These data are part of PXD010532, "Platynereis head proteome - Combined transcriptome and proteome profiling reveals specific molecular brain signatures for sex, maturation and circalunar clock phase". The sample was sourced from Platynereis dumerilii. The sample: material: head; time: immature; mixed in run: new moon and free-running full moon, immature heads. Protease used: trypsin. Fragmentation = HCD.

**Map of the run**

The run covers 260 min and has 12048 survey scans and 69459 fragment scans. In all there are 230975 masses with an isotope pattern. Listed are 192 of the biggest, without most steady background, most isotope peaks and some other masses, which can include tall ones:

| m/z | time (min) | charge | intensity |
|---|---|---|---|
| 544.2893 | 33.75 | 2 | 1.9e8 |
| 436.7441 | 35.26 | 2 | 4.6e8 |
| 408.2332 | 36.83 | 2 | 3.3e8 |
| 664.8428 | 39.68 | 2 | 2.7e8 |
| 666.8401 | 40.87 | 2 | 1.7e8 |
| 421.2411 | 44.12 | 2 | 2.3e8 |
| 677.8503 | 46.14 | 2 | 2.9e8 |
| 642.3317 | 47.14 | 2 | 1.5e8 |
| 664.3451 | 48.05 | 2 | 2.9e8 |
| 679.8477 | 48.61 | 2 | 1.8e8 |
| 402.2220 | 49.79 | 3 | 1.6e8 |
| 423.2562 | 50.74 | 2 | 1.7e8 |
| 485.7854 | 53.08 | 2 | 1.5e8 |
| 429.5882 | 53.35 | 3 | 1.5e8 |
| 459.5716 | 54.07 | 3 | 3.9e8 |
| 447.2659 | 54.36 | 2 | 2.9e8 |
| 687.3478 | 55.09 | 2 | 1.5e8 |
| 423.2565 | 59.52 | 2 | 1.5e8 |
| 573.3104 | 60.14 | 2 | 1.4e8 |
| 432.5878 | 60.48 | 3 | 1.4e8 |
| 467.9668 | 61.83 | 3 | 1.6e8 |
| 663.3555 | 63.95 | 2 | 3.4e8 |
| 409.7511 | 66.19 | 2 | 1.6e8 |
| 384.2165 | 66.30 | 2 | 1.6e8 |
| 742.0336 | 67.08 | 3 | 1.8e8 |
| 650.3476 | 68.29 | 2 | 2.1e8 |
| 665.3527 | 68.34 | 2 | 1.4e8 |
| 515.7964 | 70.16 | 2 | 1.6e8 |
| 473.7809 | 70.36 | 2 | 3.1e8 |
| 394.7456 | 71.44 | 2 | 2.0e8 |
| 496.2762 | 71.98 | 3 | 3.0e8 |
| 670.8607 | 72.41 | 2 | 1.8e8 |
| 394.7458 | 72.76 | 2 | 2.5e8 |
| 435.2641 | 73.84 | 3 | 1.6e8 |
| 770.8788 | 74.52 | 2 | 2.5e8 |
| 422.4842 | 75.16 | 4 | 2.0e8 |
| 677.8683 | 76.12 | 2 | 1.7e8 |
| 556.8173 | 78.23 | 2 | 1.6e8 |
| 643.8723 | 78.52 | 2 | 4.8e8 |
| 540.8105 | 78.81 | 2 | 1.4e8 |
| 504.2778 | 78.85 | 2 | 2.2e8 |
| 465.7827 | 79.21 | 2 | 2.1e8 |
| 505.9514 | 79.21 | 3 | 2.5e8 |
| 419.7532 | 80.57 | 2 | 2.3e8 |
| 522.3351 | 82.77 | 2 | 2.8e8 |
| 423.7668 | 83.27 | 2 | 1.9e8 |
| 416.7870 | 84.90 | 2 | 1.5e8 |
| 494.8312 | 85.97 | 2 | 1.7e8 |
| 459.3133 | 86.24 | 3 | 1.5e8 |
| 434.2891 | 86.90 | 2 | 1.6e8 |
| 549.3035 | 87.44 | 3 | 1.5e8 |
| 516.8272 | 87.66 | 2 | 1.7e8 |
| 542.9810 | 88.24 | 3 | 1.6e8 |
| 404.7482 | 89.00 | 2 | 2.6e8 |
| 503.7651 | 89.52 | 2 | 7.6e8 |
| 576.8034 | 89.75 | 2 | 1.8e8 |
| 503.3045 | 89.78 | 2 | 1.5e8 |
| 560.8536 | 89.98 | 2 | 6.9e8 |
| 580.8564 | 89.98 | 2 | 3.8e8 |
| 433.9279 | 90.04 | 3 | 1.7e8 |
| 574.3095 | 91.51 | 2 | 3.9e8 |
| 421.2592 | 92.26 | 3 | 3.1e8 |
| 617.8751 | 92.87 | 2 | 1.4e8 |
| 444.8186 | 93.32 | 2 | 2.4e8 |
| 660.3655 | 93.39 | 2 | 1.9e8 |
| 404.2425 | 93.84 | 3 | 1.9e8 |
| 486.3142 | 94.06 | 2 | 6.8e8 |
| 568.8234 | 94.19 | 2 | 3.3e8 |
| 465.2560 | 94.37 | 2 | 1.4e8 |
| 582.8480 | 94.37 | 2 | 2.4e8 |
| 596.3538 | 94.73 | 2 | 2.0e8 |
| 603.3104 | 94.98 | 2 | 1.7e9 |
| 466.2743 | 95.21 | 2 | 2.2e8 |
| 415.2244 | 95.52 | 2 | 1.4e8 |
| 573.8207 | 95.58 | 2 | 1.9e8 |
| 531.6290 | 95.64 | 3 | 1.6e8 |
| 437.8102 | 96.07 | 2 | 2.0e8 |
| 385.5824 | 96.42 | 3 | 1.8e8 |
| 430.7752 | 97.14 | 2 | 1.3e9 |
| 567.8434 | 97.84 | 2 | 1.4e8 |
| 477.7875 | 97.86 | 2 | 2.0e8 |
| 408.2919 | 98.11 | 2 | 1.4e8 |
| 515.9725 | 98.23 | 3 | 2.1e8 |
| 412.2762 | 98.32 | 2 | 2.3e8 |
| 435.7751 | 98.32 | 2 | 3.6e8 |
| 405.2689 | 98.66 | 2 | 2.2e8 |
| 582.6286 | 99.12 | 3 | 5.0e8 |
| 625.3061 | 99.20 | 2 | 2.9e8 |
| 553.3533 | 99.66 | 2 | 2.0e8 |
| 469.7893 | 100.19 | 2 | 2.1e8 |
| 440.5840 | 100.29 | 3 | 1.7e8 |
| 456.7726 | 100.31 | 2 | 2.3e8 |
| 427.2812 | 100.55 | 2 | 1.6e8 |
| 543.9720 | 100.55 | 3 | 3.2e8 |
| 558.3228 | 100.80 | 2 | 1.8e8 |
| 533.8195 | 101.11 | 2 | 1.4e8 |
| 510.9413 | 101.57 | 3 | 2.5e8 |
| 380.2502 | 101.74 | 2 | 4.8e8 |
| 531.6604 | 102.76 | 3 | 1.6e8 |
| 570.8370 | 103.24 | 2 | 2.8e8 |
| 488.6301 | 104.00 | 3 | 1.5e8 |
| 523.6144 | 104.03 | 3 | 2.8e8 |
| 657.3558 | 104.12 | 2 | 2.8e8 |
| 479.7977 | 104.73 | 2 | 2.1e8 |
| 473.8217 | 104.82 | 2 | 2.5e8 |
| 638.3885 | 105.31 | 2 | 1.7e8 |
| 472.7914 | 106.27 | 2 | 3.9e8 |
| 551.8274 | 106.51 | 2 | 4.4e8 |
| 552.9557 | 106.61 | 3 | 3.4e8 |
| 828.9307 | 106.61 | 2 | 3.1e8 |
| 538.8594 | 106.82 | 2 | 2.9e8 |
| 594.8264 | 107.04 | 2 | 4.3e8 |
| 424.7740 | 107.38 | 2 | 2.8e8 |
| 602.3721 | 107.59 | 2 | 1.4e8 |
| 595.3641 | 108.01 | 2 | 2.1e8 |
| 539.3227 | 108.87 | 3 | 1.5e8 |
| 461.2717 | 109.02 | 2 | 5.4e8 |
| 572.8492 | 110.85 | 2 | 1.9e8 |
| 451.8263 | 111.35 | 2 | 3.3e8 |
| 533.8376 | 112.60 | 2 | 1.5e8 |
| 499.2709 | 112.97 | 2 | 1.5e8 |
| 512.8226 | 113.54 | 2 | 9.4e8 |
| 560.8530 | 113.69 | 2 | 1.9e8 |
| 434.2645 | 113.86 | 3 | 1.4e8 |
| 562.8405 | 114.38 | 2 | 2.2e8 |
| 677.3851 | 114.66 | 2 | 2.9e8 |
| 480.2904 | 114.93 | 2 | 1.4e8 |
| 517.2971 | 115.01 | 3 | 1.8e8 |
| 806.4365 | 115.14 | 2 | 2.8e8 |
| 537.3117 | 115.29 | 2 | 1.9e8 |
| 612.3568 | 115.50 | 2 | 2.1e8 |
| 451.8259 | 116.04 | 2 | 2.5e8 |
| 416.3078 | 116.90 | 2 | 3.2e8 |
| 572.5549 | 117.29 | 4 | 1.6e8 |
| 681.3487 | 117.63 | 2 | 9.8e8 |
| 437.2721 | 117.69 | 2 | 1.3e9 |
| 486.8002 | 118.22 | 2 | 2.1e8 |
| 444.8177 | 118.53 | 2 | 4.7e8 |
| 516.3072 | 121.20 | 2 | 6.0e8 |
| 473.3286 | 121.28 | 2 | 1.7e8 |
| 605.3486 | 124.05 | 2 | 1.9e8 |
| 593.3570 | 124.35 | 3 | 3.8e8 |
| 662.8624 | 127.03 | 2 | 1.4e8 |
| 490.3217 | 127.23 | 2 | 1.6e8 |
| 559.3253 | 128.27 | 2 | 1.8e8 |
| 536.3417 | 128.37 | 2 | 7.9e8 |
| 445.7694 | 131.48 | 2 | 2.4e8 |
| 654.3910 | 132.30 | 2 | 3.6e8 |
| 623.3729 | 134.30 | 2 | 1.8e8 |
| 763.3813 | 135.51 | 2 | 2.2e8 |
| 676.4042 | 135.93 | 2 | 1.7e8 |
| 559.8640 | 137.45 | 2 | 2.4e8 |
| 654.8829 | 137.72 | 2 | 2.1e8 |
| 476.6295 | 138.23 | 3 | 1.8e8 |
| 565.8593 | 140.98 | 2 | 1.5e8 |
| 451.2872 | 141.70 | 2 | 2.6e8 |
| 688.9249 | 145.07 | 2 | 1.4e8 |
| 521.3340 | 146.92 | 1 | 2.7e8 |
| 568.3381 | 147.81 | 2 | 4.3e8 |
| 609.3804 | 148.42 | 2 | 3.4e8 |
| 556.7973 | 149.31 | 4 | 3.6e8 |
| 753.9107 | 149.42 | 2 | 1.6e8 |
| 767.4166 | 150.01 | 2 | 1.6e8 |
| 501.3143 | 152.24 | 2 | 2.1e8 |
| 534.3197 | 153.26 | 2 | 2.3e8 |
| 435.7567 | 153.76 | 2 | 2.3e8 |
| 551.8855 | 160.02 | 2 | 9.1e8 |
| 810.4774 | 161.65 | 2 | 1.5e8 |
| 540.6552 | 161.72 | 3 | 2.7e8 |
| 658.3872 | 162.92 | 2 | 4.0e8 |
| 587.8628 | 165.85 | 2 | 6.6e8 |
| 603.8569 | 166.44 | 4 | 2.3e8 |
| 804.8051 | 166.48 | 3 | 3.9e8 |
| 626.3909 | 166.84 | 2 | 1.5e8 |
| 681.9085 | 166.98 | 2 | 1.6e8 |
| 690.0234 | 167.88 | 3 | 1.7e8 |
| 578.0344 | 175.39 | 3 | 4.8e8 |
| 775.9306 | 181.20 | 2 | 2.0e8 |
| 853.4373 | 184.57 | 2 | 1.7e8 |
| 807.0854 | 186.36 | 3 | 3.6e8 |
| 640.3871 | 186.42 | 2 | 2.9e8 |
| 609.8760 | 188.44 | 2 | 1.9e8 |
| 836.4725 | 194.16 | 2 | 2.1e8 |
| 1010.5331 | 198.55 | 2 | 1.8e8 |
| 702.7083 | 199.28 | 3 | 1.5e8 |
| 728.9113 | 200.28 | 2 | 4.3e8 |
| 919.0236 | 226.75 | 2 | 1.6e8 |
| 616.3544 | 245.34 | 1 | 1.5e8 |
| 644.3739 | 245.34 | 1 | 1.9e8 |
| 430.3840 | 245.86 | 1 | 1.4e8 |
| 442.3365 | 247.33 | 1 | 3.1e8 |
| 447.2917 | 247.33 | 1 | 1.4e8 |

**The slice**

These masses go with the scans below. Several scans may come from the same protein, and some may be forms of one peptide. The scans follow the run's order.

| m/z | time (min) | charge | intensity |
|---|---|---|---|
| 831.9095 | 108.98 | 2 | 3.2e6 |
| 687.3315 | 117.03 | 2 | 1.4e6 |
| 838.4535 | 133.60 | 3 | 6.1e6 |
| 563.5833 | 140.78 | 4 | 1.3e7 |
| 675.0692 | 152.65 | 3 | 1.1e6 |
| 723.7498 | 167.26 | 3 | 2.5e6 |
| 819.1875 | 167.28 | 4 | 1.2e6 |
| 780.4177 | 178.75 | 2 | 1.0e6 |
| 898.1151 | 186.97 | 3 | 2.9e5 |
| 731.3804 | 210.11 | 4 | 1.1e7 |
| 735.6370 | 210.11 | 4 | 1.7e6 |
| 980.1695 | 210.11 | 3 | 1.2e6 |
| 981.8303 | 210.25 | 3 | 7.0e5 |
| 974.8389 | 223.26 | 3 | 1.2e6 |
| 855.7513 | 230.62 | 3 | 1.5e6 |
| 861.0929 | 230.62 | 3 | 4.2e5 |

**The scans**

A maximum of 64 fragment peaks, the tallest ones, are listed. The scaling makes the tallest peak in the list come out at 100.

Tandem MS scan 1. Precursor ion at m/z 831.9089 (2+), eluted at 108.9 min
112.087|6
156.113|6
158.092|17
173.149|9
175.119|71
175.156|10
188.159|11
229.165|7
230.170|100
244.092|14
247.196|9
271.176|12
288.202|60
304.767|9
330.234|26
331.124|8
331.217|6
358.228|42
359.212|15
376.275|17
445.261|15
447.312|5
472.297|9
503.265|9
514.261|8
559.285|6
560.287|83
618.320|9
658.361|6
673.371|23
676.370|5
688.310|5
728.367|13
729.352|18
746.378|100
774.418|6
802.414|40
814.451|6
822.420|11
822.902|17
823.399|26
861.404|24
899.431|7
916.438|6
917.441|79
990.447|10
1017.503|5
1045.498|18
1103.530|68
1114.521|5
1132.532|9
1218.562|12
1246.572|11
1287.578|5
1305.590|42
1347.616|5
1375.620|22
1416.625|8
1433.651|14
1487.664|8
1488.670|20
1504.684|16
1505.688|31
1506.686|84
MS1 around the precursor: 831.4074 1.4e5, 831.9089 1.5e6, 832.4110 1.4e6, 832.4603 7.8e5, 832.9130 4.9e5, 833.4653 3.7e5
Best match: [TMT6plex]-QSDLEDQSNELR - 99%
Annotated peaks: {"immonium R-NH3": 112.087, "y1-NH3": 158.092, "y1": 175.119, "intact tag": 230.170, "int(DQ)": 244.092, "y2-NH3": 271.176, "y2": 288.202, "a1": 330.234, "int(DQS)": 331.124, "b1": 358.228, "b2": 445.261, "y4-NH3": 514.261, "b3": 560.287, "y5": 618.320, "b4": 673.371, "y6-H2O": 728.367, "y6-NH3": 729.352, "y6": 746.378, "a5": 774.418, "b5": 802.414, "precursor-H2O^2": 822.902, "precursor-NH3^2": 823.399, "y7": 861.404, "b6-H2O": 899.431, "b6": 917.441, "y8": 990.447, "a7": 1017.503, "b7": 1045.498, "y9": 1103.530, "b8-H2O": 1114.521, "b8": 1132.532, "y10": 1218.562, "b9": 1246.572, "y11-H2O": 1287.578, "y11": 1305.590, "a10": 1347.616, "b10": 1375.620}

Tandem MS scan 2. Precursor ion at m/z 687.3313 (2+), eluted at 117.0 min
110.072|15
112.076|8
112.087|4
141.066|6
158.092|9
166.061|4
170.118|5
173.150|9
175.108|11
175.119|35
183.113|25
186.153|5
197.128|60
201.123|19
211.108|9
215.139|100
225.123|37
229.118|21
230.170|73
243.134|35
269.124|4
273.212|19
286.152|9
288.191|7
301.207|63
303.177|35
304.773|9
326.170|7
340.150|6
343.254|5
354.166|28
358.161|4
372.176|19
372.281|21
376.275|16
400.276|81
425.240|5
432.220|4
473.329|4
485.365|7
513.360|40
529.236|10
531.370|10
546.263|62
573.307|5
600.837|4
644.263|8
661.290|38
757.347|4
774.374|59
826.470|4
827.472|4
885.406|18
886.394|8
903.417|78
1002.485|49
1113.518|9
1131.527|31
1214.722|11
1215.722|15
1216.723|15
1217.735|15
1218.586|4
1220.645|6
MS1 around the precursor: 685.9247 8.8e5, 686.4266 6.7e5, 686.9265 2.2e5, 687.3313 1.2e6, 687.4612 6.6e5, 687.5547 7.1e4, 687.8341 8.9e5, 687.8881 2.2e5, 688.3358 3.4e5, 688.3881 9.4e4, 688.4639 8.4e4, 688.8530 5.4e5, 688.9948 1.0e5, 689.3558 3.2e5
Best match: ELEVELDNEQR - 99%
Annotated peaks: {"immonium R-NH3": 112.087, "y1-NH3": 158.092, "y1": 175.119, "int(EV-CO)": 201.123, "int(EV-H2O)": 211.108, "a2": 215.139, "b2-H2O": 225.123, "int(EV)": 229.118, "b2": 243.134, "y2-NH3": 286.152, "y2": 303.177, "int(EVE-H2O)": 340.150, "b3-H2O": 354.166, "int(EVE)": 358.161, "b3": 372.176, "y3": 432.220, "y4-NH3": 529.236, "y4": 546.263, "y5-NH3": 644.263, "y5": 661.290, "y6-NH3": 757.347, "y6": 774.374, "y7-H2O": 885.406, "y7-NH3": 886.394, "y7": 903.417, "y8": 1002.485, "y9-H2O": 1113.518, "y9": 1131.527}

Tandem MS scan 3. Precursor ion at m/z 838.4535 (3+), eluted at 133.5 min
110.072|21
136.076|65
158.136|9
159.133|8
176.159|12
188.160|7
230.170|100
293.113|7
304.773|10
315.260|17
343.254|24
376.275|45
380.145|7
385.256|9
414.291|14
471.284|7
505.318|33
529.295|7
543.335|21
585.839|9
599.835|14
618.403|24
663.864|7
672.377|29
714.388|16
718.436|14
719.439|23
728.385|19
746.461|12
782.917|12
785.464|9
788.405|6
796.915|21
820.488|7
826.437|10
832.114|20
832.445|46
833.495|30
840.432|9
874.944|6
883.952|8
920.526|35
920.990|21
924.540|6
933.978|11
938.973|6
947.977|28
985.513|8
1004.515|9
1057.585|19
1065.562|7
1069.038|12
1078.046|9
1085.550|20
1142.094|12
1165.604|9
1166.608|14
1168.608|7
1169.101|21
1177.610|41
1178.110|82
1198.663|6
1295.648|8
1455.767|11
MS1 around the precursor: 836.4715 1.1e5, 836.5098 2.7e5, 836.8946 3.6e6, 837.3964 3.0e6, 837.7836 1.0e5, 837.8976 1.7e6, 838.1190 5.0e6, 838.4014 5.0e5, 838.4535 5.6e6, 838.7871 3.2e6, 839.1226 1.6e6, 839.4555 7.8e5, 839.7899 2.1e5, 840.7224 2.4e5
Best match: [TMT6plex]-LAEELRQEQEHSSQIEK[TMT6plex] with an M+1 precursor - 99%
Annotated peaks: {"immonium H": 110.072, "intact tag": 230.170, "a1": 315.260, "b1": 343.254, "y1": 376.275, "b2": 414.291, "b6^2": 471.284, "y2": 505.318, "y7^2": 529.295, "b3": 543.335, "b8^2": 599.835, "y3": 618.403, "b9^2": 663.864, "b4": 672.377, "b10^2": 728.385, "y4": 746.461, "b5": 785.464, "b11-NH3^2": 788.405, "b11^2": 796.915, "precursor-H2O^3": 832.114, "precursor-NH3^3": 832.445, "y5": 833.495, "b12^2": 840.432, "b13-H2O^2": 874.944, "b13^2": 883.952, "y6": 920.526, "y13^2": 920.990, "b6-NH3": 924.540, "b14-H2O^2": 938.973, "b14^2": 947.977, "y14^2": 985.513, "b15^2": 1004.515, "y7": 1057.585, "b16^2": 1069.038, "y16^2": 1085.550, "y8-H2O": 1168.608, "b8": 1198.663, "b10": 1455.767}

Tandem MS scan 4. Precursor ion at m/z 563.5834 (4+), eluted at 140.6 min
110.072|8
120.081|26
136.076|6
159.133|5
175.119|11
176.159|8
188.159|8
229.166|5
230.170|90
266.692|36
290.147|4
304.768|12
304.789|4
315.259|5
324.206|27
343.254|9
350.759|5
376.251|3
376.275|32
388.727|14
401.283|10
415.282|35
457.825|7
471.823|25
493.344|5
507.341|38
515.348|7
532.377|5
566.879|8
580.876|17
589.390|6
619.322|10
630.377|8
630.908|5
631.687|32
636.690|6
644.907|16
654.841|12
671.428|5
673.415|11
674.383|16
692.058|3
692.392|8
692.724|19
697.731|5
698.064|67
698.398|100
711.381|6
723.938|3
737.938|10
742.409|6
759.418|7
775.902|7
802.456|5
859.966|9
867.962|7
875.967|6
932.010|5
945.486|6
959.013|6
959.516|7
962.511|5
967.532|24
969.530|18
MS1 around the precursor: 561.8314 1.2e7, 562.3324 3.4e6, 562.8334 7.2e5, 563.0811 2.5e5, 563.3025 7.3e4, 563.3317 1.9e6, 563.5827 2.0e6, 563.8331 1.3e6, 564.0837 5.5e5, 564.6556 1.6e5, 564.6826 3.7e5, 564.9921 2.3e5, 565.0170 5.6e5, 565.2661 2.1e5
Best match: [TMT6plex]-LK[TMT6plex]ELAFQGEEDRK[TMT6plex] with an M+1 precursor - 99%
Annotated peaks: {"immonium F": 120.081, "intact tag": 230.170, "y2^2": 266.692, "a1": 315.259, "y3^2": 324.206, "b1": 343.254, "b2^2": 350.759, "y1": 376.275, "y4^2": 388.727, "b3^2": 415.282, "b4^2": 471.823, "b5^2": 507.341, "y2-NH3": 515.348, "y2": 532.377, "b6^2": 580.876, "y8^2": 619.322, "y3-NH3": 630.377, "y12^3": 636.690, "b7^2": 644.907, "y9^2": 654.841, "int(K[TMT6plex]ELA)": 671.428, "b8^2": 673.415, "y10^2": 711.381, "b9^2": 737.938, "y4-NH3": 759.418, "y11^2": 775.902, "b10^2": 802.456, "b11^2": 859.966, "y6-NH3": 945.486, "y6": 962.511}

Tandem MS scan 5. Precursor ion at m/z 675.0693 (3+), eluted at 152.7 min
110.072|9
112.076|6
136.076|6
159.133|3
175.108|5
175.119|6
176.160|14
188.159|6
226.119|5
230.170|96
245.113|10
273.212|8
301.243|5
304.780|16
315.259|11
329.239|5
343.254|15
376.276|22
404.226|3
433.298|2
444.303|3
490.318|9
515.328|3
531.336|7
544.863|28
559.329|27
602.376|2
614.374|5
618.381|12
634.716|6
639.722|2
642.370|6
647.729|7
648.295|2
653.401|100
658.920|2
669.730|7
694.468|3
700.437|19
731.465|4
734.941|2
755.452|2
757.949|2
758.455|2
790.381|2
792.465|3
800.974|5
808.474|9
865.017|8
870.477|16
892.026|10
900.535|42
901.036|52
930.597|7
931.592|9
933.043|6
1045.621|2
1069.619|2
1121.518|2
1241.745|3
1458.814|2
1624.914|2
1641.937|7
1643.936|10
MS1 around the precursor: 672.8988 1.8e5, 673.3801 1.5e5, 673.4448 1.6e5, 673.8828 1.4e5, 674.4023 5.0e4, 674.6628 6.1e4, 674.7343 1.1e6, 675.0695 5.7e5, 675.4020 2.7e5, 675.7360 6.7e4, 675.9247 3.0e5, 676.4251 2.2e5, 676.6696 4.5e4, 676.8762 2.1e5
Best match: [TMT6plex]-LTDM[Oxidation]IDK[TMT6plex]LQNK[TMT6plex] with an M+1 precursor - 99%
Annotated peaks: {"intact tag": 230.170, "a1": 315.259, "b1": 343.254, "y1": 376.276, "b2": 444.303, "y2": 490.318, "a3": 531.336, "y5^2": 544.863, "b3": 559.329, "y6^2": 602.376, "y3": 618.381, "b4-CH4SO": 642.370, "precursor-CH4SO^3": 653.401, "y7^2": 658.920, "y4": 731.465, "b5-CH4SO": 755.452, "b6-CH4SO": 870.477}

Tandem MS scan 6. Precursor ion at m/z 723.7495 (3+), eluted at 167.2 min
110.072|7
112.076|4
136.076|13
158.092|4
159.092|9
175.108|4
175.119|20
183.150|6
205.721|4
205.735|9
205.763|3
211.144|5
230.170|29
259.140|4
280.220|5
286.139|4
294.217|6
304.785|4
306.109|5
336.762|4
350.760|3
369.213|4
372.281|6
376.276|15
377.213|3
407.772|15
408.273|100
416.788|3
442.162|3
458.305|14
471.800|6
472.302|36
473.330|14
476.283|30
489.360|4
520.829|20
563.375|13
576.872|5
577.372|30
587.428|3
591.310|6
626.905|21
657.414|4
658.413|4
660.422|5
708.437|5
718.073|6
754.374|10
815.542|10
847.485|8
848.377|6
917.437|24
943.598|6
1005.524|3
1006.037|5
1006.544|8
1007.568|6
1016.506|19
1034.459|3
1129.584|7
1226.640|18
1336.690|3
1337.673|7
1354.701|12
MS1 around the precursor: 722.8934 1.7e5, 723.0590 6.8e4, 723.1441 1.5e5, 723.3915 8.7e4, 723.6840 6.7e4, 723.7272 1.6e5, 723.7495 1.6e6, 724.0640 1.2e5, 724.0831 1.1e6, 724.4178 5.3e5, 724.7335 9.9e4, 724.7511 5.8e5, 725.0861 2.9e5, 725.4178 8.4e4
Best match: unknown

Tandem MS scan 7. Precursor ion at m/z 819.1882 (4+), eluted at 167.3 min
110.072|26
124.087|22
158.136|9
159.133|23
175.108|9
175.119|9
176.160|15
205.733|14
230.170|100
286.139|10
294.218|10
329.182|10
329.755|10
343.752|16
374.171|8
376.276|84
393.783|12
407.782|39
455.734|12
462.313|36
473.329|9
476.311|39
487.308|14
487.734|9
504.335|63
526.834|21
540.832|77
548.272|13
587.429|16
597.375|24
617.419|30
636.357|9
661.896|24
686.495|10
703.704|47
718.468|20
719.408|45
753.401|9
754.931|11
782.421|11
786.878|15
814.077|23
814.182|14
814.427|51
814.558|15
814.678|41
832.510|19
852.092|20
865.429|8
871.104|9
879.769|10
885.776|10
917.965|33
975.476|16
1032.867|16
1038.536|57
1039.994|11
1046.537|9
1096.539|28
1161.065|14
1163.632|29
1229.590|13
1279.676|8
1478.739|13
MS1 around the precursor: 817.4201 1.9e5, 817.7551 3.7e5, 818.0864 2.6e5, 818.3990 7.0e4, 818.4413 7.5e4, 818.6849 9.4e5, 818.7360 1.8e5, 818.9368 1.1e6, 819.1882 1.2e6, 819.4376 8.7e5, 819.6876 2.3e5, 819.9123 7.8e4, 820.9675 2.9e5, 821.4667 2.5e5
Best match: [TMT6plex]-K[TMT6plex]VQHELEDAEERADMAENTLQK[TMT6plex] with an M+2 precursor - 99%
Annotated peaks: {"immonium H": 110.072, "intact tag": 230.170, "b1^2": 294.218, "int(NTL)": 329.182, "b2^2": 343.752, "y1": 376.276, "b3^2": 407.782, "b4^2": 476.311, "y2-NH3": 487.308, "y2": 504.335, "b5^2": 540.832, "b1": 587.429, "b6^2": 597.375, "y3": 617.419, "b7^2": 661.896, "b2": 686.495, "b14^3": 703.704, "y4": 718.468, "b8^2": 719.408, "y11^2": 753.401, "b9^2": 754.931, "b17^3": 814.077, "precursor-H2O^4": 814.182, "precursor-NH3^4": 814.427, "b3": 814.558, "precursor-NH3^4+i": 814.678, "y5": 832.510, "b18^3": 852.092, "b19^3": 885.776, "y14^2": 917.965, "y15^2": 975.476, "y16^2": 1039.994, "b14-NH3^2": 1046.537, "y17^2": 1096.539, "y18^2": 1161.065, "y8": 1163.632, "y19^2": 1229.590}

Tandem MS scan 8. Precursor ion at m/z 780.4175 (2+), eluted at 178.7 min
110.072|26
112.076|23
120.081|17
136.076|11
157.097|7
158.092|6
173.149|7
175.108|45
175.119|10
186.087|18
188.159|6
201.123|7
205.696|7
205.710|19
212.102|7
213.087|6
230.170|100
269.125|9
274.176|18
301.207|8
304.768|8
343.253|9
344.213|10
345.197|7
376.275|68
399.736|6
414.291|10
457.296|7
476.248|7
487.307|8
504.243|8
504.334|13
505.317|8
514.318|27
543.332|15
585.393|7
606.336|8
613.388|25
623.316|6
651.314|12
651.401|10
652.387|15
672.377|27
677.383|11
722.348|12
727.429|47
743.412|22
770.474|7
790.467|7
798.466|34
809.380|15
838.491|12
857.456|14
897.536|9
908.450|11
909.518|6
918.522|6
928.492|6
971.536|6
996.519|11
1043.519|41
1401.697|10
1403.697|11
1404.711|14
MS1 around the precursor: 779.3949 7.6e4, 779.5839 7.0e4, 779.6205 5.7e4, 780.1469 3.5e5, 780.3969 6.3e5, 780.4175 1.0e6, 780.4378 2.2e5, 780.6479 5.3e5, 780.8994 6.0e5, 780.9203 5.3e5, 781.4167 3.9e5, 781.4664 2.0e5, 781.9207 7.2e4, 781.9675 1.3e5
Best match: [TMT6plex]-NC[Carbamidomethyl]FASVFEK[TMT6plex] - 99%
Annotated peaks: {"immonium F": 120.081, "intact tag": 230.170, "b1": 344.213, "y1": 376.275, "a2": 476.248, "y2-H2O": 487.307, "b2": 504.243, "y2": 505.317, "a3": 623.316, "b3": 651.314, "y3": 652.387, "b4": 722.348, "b5": 809.380, "y5": 838.491, "b6": 908.450, "y6": 909.518}

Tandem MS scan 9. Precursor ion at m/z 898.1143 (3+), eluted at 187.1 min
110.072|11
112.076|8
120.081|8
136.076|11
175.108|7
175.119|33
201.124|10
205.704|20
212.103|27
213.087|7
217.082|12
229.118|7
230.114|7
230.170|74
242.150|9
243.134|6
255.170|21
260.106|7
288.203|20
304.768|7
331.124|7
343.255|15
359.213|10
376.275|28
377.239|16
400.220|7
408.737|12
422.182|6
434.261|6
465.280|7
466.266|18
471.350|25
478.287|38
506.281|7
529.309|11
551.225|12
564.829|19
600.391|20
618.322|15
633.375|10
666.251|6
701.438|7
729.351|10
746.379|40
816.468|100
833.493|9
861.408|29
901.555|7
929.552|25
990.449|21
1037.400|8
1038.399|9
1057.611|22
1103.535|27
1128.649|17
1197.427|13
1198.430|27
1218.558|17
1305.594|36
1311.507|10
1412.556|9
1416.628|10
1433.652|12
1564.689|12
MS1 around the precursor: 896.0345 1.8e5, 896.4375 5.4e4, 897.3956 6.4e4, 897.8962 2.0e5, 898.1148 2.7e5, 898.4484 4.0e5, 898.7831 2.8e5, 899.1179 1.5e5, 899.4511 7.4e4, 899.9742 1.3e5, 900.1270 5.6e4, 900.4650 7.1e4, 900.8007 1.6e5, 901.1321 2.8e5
Relative to scan 1, the neutral mass is about 1029.52 Da heavier. Recurring here: scan 1's y2, y5, y6, y7, y8, y9, y10 and y11.
Best match: K[TMT6plex]LETDIQAMQSDLEDQSNELR - 98%
Annotated peaks: {"y1": 175.119, "int(DI-CO)": 201.124, "int(TD)": 217.082, "int(DI)": 229.118, "intact tag": 230.170, "int(IQ)": 242.150, "int(LE)": 243.134, "int(MQ)": 260.106, "y2": 288.203, "int(QSD)": 331.124, "y3-NH3": 400.220, "b5^2": 408.737, "b6^2": 465.280, "b2": 471.350, "b7^2": 529.309, "b8^2": 564.829, "b3": 600.391, "y5": 618.322, "b4": 701.438, "y6-NH3": 729.351, "y6": 746.379, "b5": 816.468, "y7": 861.408, "a6": 901.555, "b6": 929.552, "y8": 990.449, "b7": 1057.611, "y9": 1103.535, "b8": 1128.649, "y10": 1218.558, "y11": 1305.594, "y12-NH3": 1416.628, "y12": 1433.652, "y13": 1564.689}

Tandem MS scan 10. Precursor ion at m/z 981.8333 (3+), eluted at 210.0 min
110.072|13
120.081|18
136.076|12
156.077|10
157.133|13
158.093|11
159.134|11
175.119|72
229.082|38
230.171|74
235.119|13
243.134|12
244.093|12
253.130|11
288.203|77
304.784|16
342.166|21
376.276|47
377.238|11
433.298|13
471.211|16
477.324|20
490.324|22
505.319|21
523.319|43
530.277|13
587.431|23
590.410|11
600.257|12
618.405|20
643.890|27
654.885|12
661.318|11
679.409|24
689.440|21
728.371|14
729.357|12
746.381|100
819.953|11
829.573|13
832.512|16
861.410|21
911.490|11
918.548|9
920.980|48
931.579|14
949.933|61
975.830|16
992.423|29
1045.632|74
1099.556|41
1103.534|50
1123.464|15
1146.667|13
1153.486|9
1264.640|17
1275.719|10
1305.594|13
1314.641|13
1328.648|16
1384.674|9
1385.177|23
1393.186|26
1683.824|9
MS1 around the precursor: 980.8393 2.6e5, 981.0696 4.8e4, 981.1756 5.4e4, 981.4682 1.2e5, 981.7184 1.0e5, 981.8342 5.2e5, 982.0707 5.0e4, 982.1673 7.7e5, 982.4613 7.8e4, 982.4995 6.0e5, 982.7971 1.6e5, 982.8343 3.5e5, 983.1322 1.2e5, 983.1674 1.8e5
Best match: no reliable match

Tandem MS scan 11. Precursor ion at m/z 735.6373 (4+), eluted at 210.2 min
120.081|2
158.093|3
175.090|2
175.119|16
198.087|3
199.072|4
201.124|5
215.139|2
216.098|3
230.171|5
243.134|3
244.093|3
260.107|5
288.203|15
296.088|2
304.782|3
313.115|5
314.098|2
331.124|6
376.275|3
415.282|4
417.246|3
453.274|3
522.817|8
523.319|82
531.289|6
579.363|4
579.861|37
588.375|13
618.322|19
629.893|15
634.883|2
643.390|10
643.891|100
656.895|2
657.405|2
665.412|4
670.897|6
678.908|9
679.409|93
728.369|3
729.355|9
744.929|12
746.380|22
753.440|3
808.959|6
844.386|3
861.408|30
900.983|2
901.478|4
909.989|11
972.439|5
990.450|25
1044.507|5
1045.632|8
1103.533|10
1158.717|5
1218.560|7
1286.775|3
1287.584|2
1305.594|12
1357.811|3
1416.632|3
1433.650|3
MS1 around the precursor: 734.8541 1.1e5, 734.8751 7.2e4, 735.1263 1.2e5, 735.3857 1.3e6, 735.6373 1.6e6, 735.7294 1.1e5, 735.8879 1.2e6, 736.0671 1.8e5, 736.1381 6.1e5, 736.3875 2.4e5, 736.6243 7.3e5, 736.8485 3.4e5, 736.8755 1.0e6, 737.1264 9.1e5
Best match: [TMT6plex]-K[TMT6plex]LETDIQAM[Oxidation]QSDLEDQSNELR with an M+2 precursor - 90%
Annotated peaks: {"y1-NH3": 158.093, "y1": 175.119, "int(QS-H2O)": 198.087, "int(LE-CO)": 215.139, "int(QS)": 216.098, "intact tag": 230.171, "int(LE)": 243.134, "int(DQ)": 244.093, "y2": 288.203, "int(QSD-H2O)": 313.115, "int(QSD)": 331.124, "b3^2": 415.282, "y3": 417.246, "b5^2": 523.319, "y4": 531.289, "b6^2": 579.861, "y5": 618.322, "b7-H2O^2": 634.883, "b7^2": 643.891, "b8-NH3^2": 670.897, "b8^2": 679.409, "y6-H2O": 728.369, "y6-NH3": 729.355, "y6": 746.380, "y7-NH3": 844.386, "y7": 861.408, "y8-H2O": 972.439, "y8": 990.450, "b5": 1045.632, "y9": 1103.533, "b6": 1158.717, "y10": 1218.560, "b7": 1286.775, "y11-H2O": 1287.584, "y11": 1305.594, "b8": 1357.811, "y12-NH3": 1416.632, "y12": 1433.650}

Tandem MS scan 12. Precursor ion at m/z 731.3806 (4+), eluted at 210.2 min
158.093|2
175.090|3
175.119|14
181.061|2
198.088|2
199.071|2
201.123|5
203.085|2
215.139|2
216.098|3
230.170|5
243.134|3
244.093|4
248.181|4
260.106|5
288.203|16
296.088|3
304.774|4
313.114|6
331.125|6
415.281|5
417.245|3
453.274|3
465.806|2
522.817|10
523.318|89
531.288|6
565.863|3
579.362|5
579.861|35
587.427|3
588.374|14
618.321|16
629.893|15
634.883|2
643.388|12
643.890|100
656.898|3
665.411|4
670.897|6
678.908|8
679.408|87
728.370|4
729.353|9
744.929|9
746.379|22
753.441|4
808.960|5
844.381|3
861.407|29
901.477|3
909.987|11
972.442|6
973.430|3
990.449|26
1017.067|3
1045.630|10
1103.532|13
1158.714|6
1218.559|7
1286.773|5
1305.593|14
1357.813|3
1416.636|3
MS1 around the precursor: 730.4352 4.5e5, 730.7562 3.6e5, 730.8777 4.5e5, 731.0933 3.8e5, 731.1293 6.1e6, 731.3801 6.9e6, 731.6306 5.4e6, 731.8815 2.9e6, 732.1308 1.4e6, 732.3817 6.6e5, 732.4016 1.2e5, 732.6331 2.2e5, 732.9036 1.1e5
Best match: [TMT6plex]-K[TMT6plex]LETDIQAMQSDLEDQSNELR with an M+1 precursor - 99%
Annotated peaks: {"y1-NH3": 158.093, "int(AM-CO)": 175.090, "y1": 175.119, "int(QS-H2O)": 198.088, "int(AM)": 203.085, "int(LE-CO)": 215.139, "int(QS)": 216.098, "intact tag": 230.170, "int(LE)": 243.134, "int(DQ)": 244.093, "int(MQ)": 260.106, "y2": 288.203, "int(QSD-H2O)": 313.114, "int(QSD)": 331.125, "b3^2": 415.281, "y3": 417.245, "b4^2": 465.806, "b5^2": 523.318, "y4": 531.288, "b6^2": 579.861, "b1": 587.427, "y5": 618.321, "b7-H2O^2": 634.883, "b7^2": 643.890, "b8-NH3^2": 670.897, "b8^2": 679.408, "y6-H2O": 728.370, "y6-NH3": 729.353, "b9^2": 744.929, "y6": 746.379, "b10^2": 808.960, "y7-NH3": 844.381, "y7": 861.407, "b12-NH3^2": 901.477, "b12^2": 909.987, "y8-H2O": 972.442, "y8-NH3": 973.430, "y8": 990.449, "b5": 1045.630, "y9": 1103.532, "b6": 1158.714, "y10": 1218.559, "b7": 1286.773, "y11": 1305.593, "b8": 1357.813, "y12-NH3": 1416.636}

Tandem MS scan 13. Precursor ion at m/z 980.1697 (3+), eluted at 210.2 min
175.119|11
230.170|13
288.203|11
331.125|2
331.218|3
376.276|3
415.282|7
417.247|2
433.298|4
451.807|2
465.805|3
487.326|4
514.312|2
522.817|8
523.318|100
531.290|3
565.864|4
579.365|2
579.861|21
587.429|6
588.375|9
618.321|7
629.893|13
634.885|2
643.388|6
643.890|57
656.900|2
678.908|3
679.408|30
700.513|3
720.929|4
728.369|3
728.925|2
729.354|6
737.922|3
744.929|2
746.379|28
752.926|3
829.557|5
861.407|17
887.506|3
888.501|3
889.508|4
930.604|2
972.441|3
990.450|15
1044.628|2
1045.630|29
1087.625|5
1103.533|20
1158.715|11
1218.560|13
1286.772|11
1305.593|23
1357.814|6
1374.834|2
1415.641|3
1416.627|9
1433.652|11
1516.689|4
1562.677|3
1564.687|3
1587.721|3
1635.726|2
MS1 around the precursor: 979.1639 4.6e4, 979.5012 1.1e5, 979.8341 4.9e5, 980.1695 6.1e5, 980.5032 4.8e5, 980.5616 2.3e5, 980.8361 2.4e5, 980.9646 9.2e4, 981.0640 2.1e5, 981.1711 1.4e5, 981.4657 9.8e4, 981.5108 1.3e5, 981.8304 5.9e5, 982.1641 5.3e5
Best match: [TMT6plex]-K[TMT6plex]LETDIQAM[Oxidation]QSDLEDQSNELR with an M+1 precursor - 99%
Annotated peaks: {"y1": 175.119, "intact tag": 230.170, "y2": 288.203, "int(QSD)": 331.125, "b3^2": 415.282, "y3": 417.247, "b4^2": 465.805, "b5-H2O^2": 514.312, "b5^2": 523.318, "y4": 531.290, "b6^2": 579.861, "b1": 587.429, "y5": 618.321, "b7-H2O^2": 634.885, "b7^2": 643.890, "b8^2": 679.408, "b2": 700.513, "y6-H2O": 728.369, "y6-NH3": 729.354, "y6": 746.379, "b9^2": 752.926, "b3": 829.557, "y7": 861.407, "b4": 930.604, "y8-H2O": 972.441, "y8": 990.450, "b5": 1045.630, "y9": 1103.533, "b6": 1158.715, "y10": 1218.560, "b7": 1286.772, "y11": 1305.593, "b8": 1357.814, "y12-H2O": 1415.641, "y12-NH3": 1416.627, "y12": 1433.652, "y13-CH4SO": 1516.689, "y13-H2O": 1562.677, "y14-CH4SO": 1587.721}

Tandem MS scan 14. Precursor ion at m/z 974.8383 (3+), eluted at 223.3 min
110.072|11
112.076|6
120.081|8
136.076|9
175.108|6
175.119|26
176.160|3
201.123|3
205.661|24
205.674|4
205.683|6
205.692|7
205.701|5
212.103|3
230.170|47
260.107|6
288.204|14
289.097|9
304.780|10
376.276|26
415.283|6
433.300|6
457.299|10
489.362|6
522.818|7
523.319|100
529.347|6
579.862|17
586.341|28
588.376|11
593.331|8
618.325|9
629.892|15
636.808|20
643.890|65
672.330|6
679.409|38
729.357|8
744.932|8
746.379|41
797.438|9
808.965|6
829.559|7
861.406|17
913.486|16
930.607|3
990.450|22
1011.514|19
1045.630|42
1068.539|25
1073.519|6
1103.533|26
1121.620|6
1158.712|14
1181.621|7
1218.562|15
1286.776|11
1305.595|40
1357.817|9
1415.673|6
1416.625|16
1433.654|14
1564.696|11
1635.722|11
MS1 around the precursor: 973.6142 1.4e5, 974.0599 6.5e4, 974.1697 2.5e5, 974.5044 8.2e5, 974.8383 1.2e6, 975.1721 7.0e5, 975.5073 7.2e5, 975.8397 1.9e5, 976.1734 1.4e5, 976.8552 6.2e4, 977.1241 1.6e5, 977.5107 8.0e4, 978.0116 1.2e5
Best match: [TMT6plex]-K[TMT6plex]LETDIQAMQSDLEDQSNELR with an M+1 precursor - 99%
Annotated peaks: {"y1": 175.119, "intact tag": 230.170, "int(MQ)": 260.107, "y2": 288.204, "b3^2": 415.283, "b5^2": 523.319, "b6^2": 579.862, "y5": 618.325, "b7^2": 643.890, "b8^2": 679.409, "y6-NH3": 729.357, "b9^2": 744.932, "y6": 746.379, "b10^2": 808.965, "b3": 829.559, "y7": 861.406, "b4": 930.607, "y8": 990.450, "b5": 1045.630, "y9": 1103.533, "b6": 1158.712, "y10": 1218.562, "b7": 1286.776, "y11": 1305.595, "b8": 1357.817, "y12-NH3": 1416.625, "y12": 1433.654, "y13": 1564.696, "y14": 1635.722}

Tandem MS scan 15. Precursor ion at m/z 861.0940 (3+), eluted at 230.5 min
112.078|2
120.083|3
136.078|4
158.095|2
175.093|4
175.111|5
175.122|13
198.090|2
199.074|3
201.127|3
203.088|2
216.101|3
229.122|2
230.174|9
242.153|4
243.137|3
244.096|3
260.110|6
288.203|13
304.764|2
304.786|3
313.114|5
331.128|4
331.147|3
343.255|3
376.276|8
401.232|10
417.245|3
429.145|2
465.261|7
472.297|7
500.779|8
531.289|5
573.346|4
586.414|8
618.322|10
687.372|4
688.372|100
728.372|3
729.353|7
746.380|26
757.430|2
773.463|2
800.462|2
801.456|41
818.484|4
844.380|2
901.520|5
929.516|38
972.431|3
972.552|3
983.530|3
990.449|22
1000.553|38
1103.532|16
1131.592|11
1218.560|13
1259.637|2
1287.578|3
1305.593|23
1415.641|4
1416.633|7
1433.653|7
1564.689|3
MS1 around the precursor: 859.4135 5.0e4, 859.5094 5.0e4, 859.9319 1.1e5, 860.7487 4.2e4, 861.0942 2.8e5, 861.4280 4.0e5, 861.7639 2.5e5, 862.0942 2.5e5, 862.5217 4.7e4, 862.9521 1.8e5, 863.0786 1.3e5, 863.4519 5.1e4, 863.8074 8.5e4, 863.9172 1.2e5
Best match: [TMT6plex]-LETDIQAM[Oxidation]QSDLEDQSNELR with an M+1 precursor - 90%
Annotated peaks: {"y1-NH3": 158.095, "y1": 175.122, "y2": 288.203, "int(QSD-H2O)": 313.114, "int(QSD)": 331.128, "b1": 343.255, "y3": 417.245, "b2": 472.297, "y4": 531.289, "b3": 573.346, "y5": 618.322, "b4": 688.372, "y6-H2O": 728.372, "y6-NH3": 729.353, "y6": 746.380, "a5": 773.463, "b5": 801.456, "y7-NH3": 844.380, "a6": 901.520, "b6": 929.516, "y8-H2O": 972.431, "a7": 972.552, "b7-NH3": 983.530, "y8": 990.449, "b7": 1000.553, "y9": 1103.532, "y10": 1218.560, "y11-H2O": 1287.578, "y11": 1305.593, "y12-H2O": 1415.641, "y12-NH3": 1416.633, "y12": 1433.653}

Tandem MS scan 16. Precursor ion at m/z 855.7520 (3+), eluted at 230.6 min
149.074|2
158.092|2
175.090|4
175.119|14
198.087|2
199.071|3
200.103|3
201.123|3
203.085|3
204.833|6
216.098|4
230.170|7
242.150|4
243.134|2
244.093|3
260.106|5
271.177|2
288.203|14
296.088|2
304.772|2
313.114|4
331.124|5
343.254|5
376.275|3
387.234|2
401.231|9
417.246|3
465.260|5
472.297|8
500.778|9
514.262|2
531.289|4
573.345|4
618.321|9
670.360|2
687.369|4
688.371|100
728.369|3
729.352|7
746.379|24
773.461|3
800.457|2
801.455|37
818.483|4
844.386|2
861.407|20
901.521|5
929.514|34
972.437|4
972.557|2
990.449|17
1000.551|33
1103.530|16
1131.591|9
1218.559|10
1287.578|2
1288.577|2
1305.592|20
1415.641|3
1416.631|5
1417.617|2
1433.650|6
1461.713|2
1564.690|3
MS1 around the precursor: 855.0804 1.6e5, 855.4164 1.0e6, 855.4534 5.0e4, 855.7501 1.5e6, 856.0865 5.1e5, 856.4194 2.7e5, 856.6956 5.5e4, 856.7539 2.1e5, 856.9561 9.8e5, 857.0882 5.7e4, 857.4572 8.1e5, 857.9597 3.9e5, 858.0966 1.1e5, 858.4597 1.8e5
Best match: [TMT6plex]-LETDIQAMQSDLEDQSNELR with an M+1 precursor - 99%
Annotated peaks: {"y1-NH3": 158.092, "int(AM-CO)": 175.090, "y1": 175.119, "int(QS-H2O)": 198.087, "int(QA)": 200.103, "int(AM)": 203.085, "int(QS)": 216.098, "intact tag": 230.170, "int(IQ)": 242.150, "int(LE)": 243.134, "int(DQ)": 244.093, "int(MQ)": 260.106, "y2-NH3": 271.177, "y2": 288.203, "int(QSD-H2O)": 313.114, "int(QSD)": 331.124, "b1": 343.254, "y3": 417.246, "b2": 472.297, "y4-NH3": 514.262, "y4": 531.289, "b3": 573.345, "y5": 618.321, "b4-H2O": 670.360, "b4": 688.371, "y6-H2O": 728.369, "y6-NH3": 729.352, "y6": 746.379, "a5": 773.461, "b5": 801.455, "y7-NH3": 844.386, "y7": 861.407, "a6": 901.521, "b6": 929.514, "y8-H2O": 972.437, "a7": 972.557, "y8": 990.449, "b7": 1000.551, "y9": 1103.530, "b8": 1131.591, "y10": 1218.559, "y11-H2O": 1287.578, "y11-NH3": 1288.577, "y11": 1305.592, "y12-H2O": 1415.641, "y12-NH3": 1416.631, "y12": 1433.650, "b11": 1461.713, "y13": 1564.690}

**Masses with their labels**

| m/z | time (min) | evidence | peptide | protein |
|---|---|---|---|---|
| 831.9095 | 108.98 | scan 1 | [TMT6plex]-QSDLEDQSNELR | Myosin (A0A023PPQ5) |
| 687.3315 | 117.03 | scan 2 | ELEVELDNEQR | Myosin (A0A023PPQ5) |
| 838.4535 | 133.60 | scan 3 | [TMT6plex]-LAEELRQEQEHSSQIEK[TMT6plex] with an M+1 precursor | Myosin (A0A023PPQ5) |
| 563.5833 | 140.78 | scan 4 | [TMT6plex]-LK[TMT6plex]ELAFQGEEDRK[TMT6plex] with an M+1 precursor | Myosin (A0A023PPQ5) |
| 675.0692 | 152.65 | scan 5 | [TMT6plex]-LTDM[Oxidation]IDK[TMT6plex]LQNK[TMT6plex] with an M+1 precursor | Myosin (A0A023PPQ5) |
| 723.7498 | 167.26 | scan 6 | unknown | - |
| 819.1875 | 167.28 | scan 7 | [TMT6plex]-K[TMT6plex]VQHELEDAEERADMAENTLQK[TMT6plex] with an M+2 precursor | Myosin (A0A023PPQ5) |
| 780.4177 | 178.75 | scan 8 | [TMT6plex]-NC[Carbamidomethyl]FASVFEK[TMT6plex] | Arp2/3 complex 34 kDa subunit (Q2N1A7) |
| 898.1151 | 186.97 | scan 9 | K[TMT6plex]LETDIQAMQSDLEDQSNELR | Myosin (A0A023PPQ5) |
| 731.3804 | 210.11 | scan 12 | [TMT6plex]-K[TMT6plex]LETDIQAMQSDLEDQSNELR with an M+1 precursor | Myosin (A0A023PPQ5) |
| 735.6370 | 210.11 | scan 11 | [TMT6plex]-K[TMT6plex]LETDIQAM[Oxidation]QSDLEDQSNELR with an M+2 precursor | Myosin (A0A023PPQ5) |
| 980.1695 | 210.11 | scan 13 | [TMT6plex]-K[TMT6plex]LETDIQAM[Oxidation]QSDLEDQSNELR with an M+1 precursor | Myosin (A0A023PPQ5) |
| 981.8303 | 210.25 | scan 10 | unknown | - |
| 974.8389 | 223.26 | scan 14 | [TMT6plex]-K[TMT6plex]LETDIQAMQSDLEDQSNELR with an M+1 precursor | Myosin (A0A023PPQ5) |
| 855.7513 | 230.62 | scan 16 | [TMT6plex]-LETDIQAMQSDLEDQSNELR with an M+1 precursor | Myosin (A0A023PPQ5) |
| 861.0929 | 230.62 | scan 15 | [TMT6plex]-LETDIQAM[Oxidation]QSDLEDQSNELR with an M+1 precursor | Myosin (A0A023PPQ5) |

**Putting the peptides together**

- Scans 1, 2, 3, 4, 5, 7, 9, 11, 12, 13, 14, 15 and 16: 8 peptides of Myosin (A0A023PPQ5, Platynereis dumerilii). These scans cover residues 1729-1749, 1765-1781, 1821-1831, 1847-1859, 1864-1874 and 1898-1919 of its 1952 residues.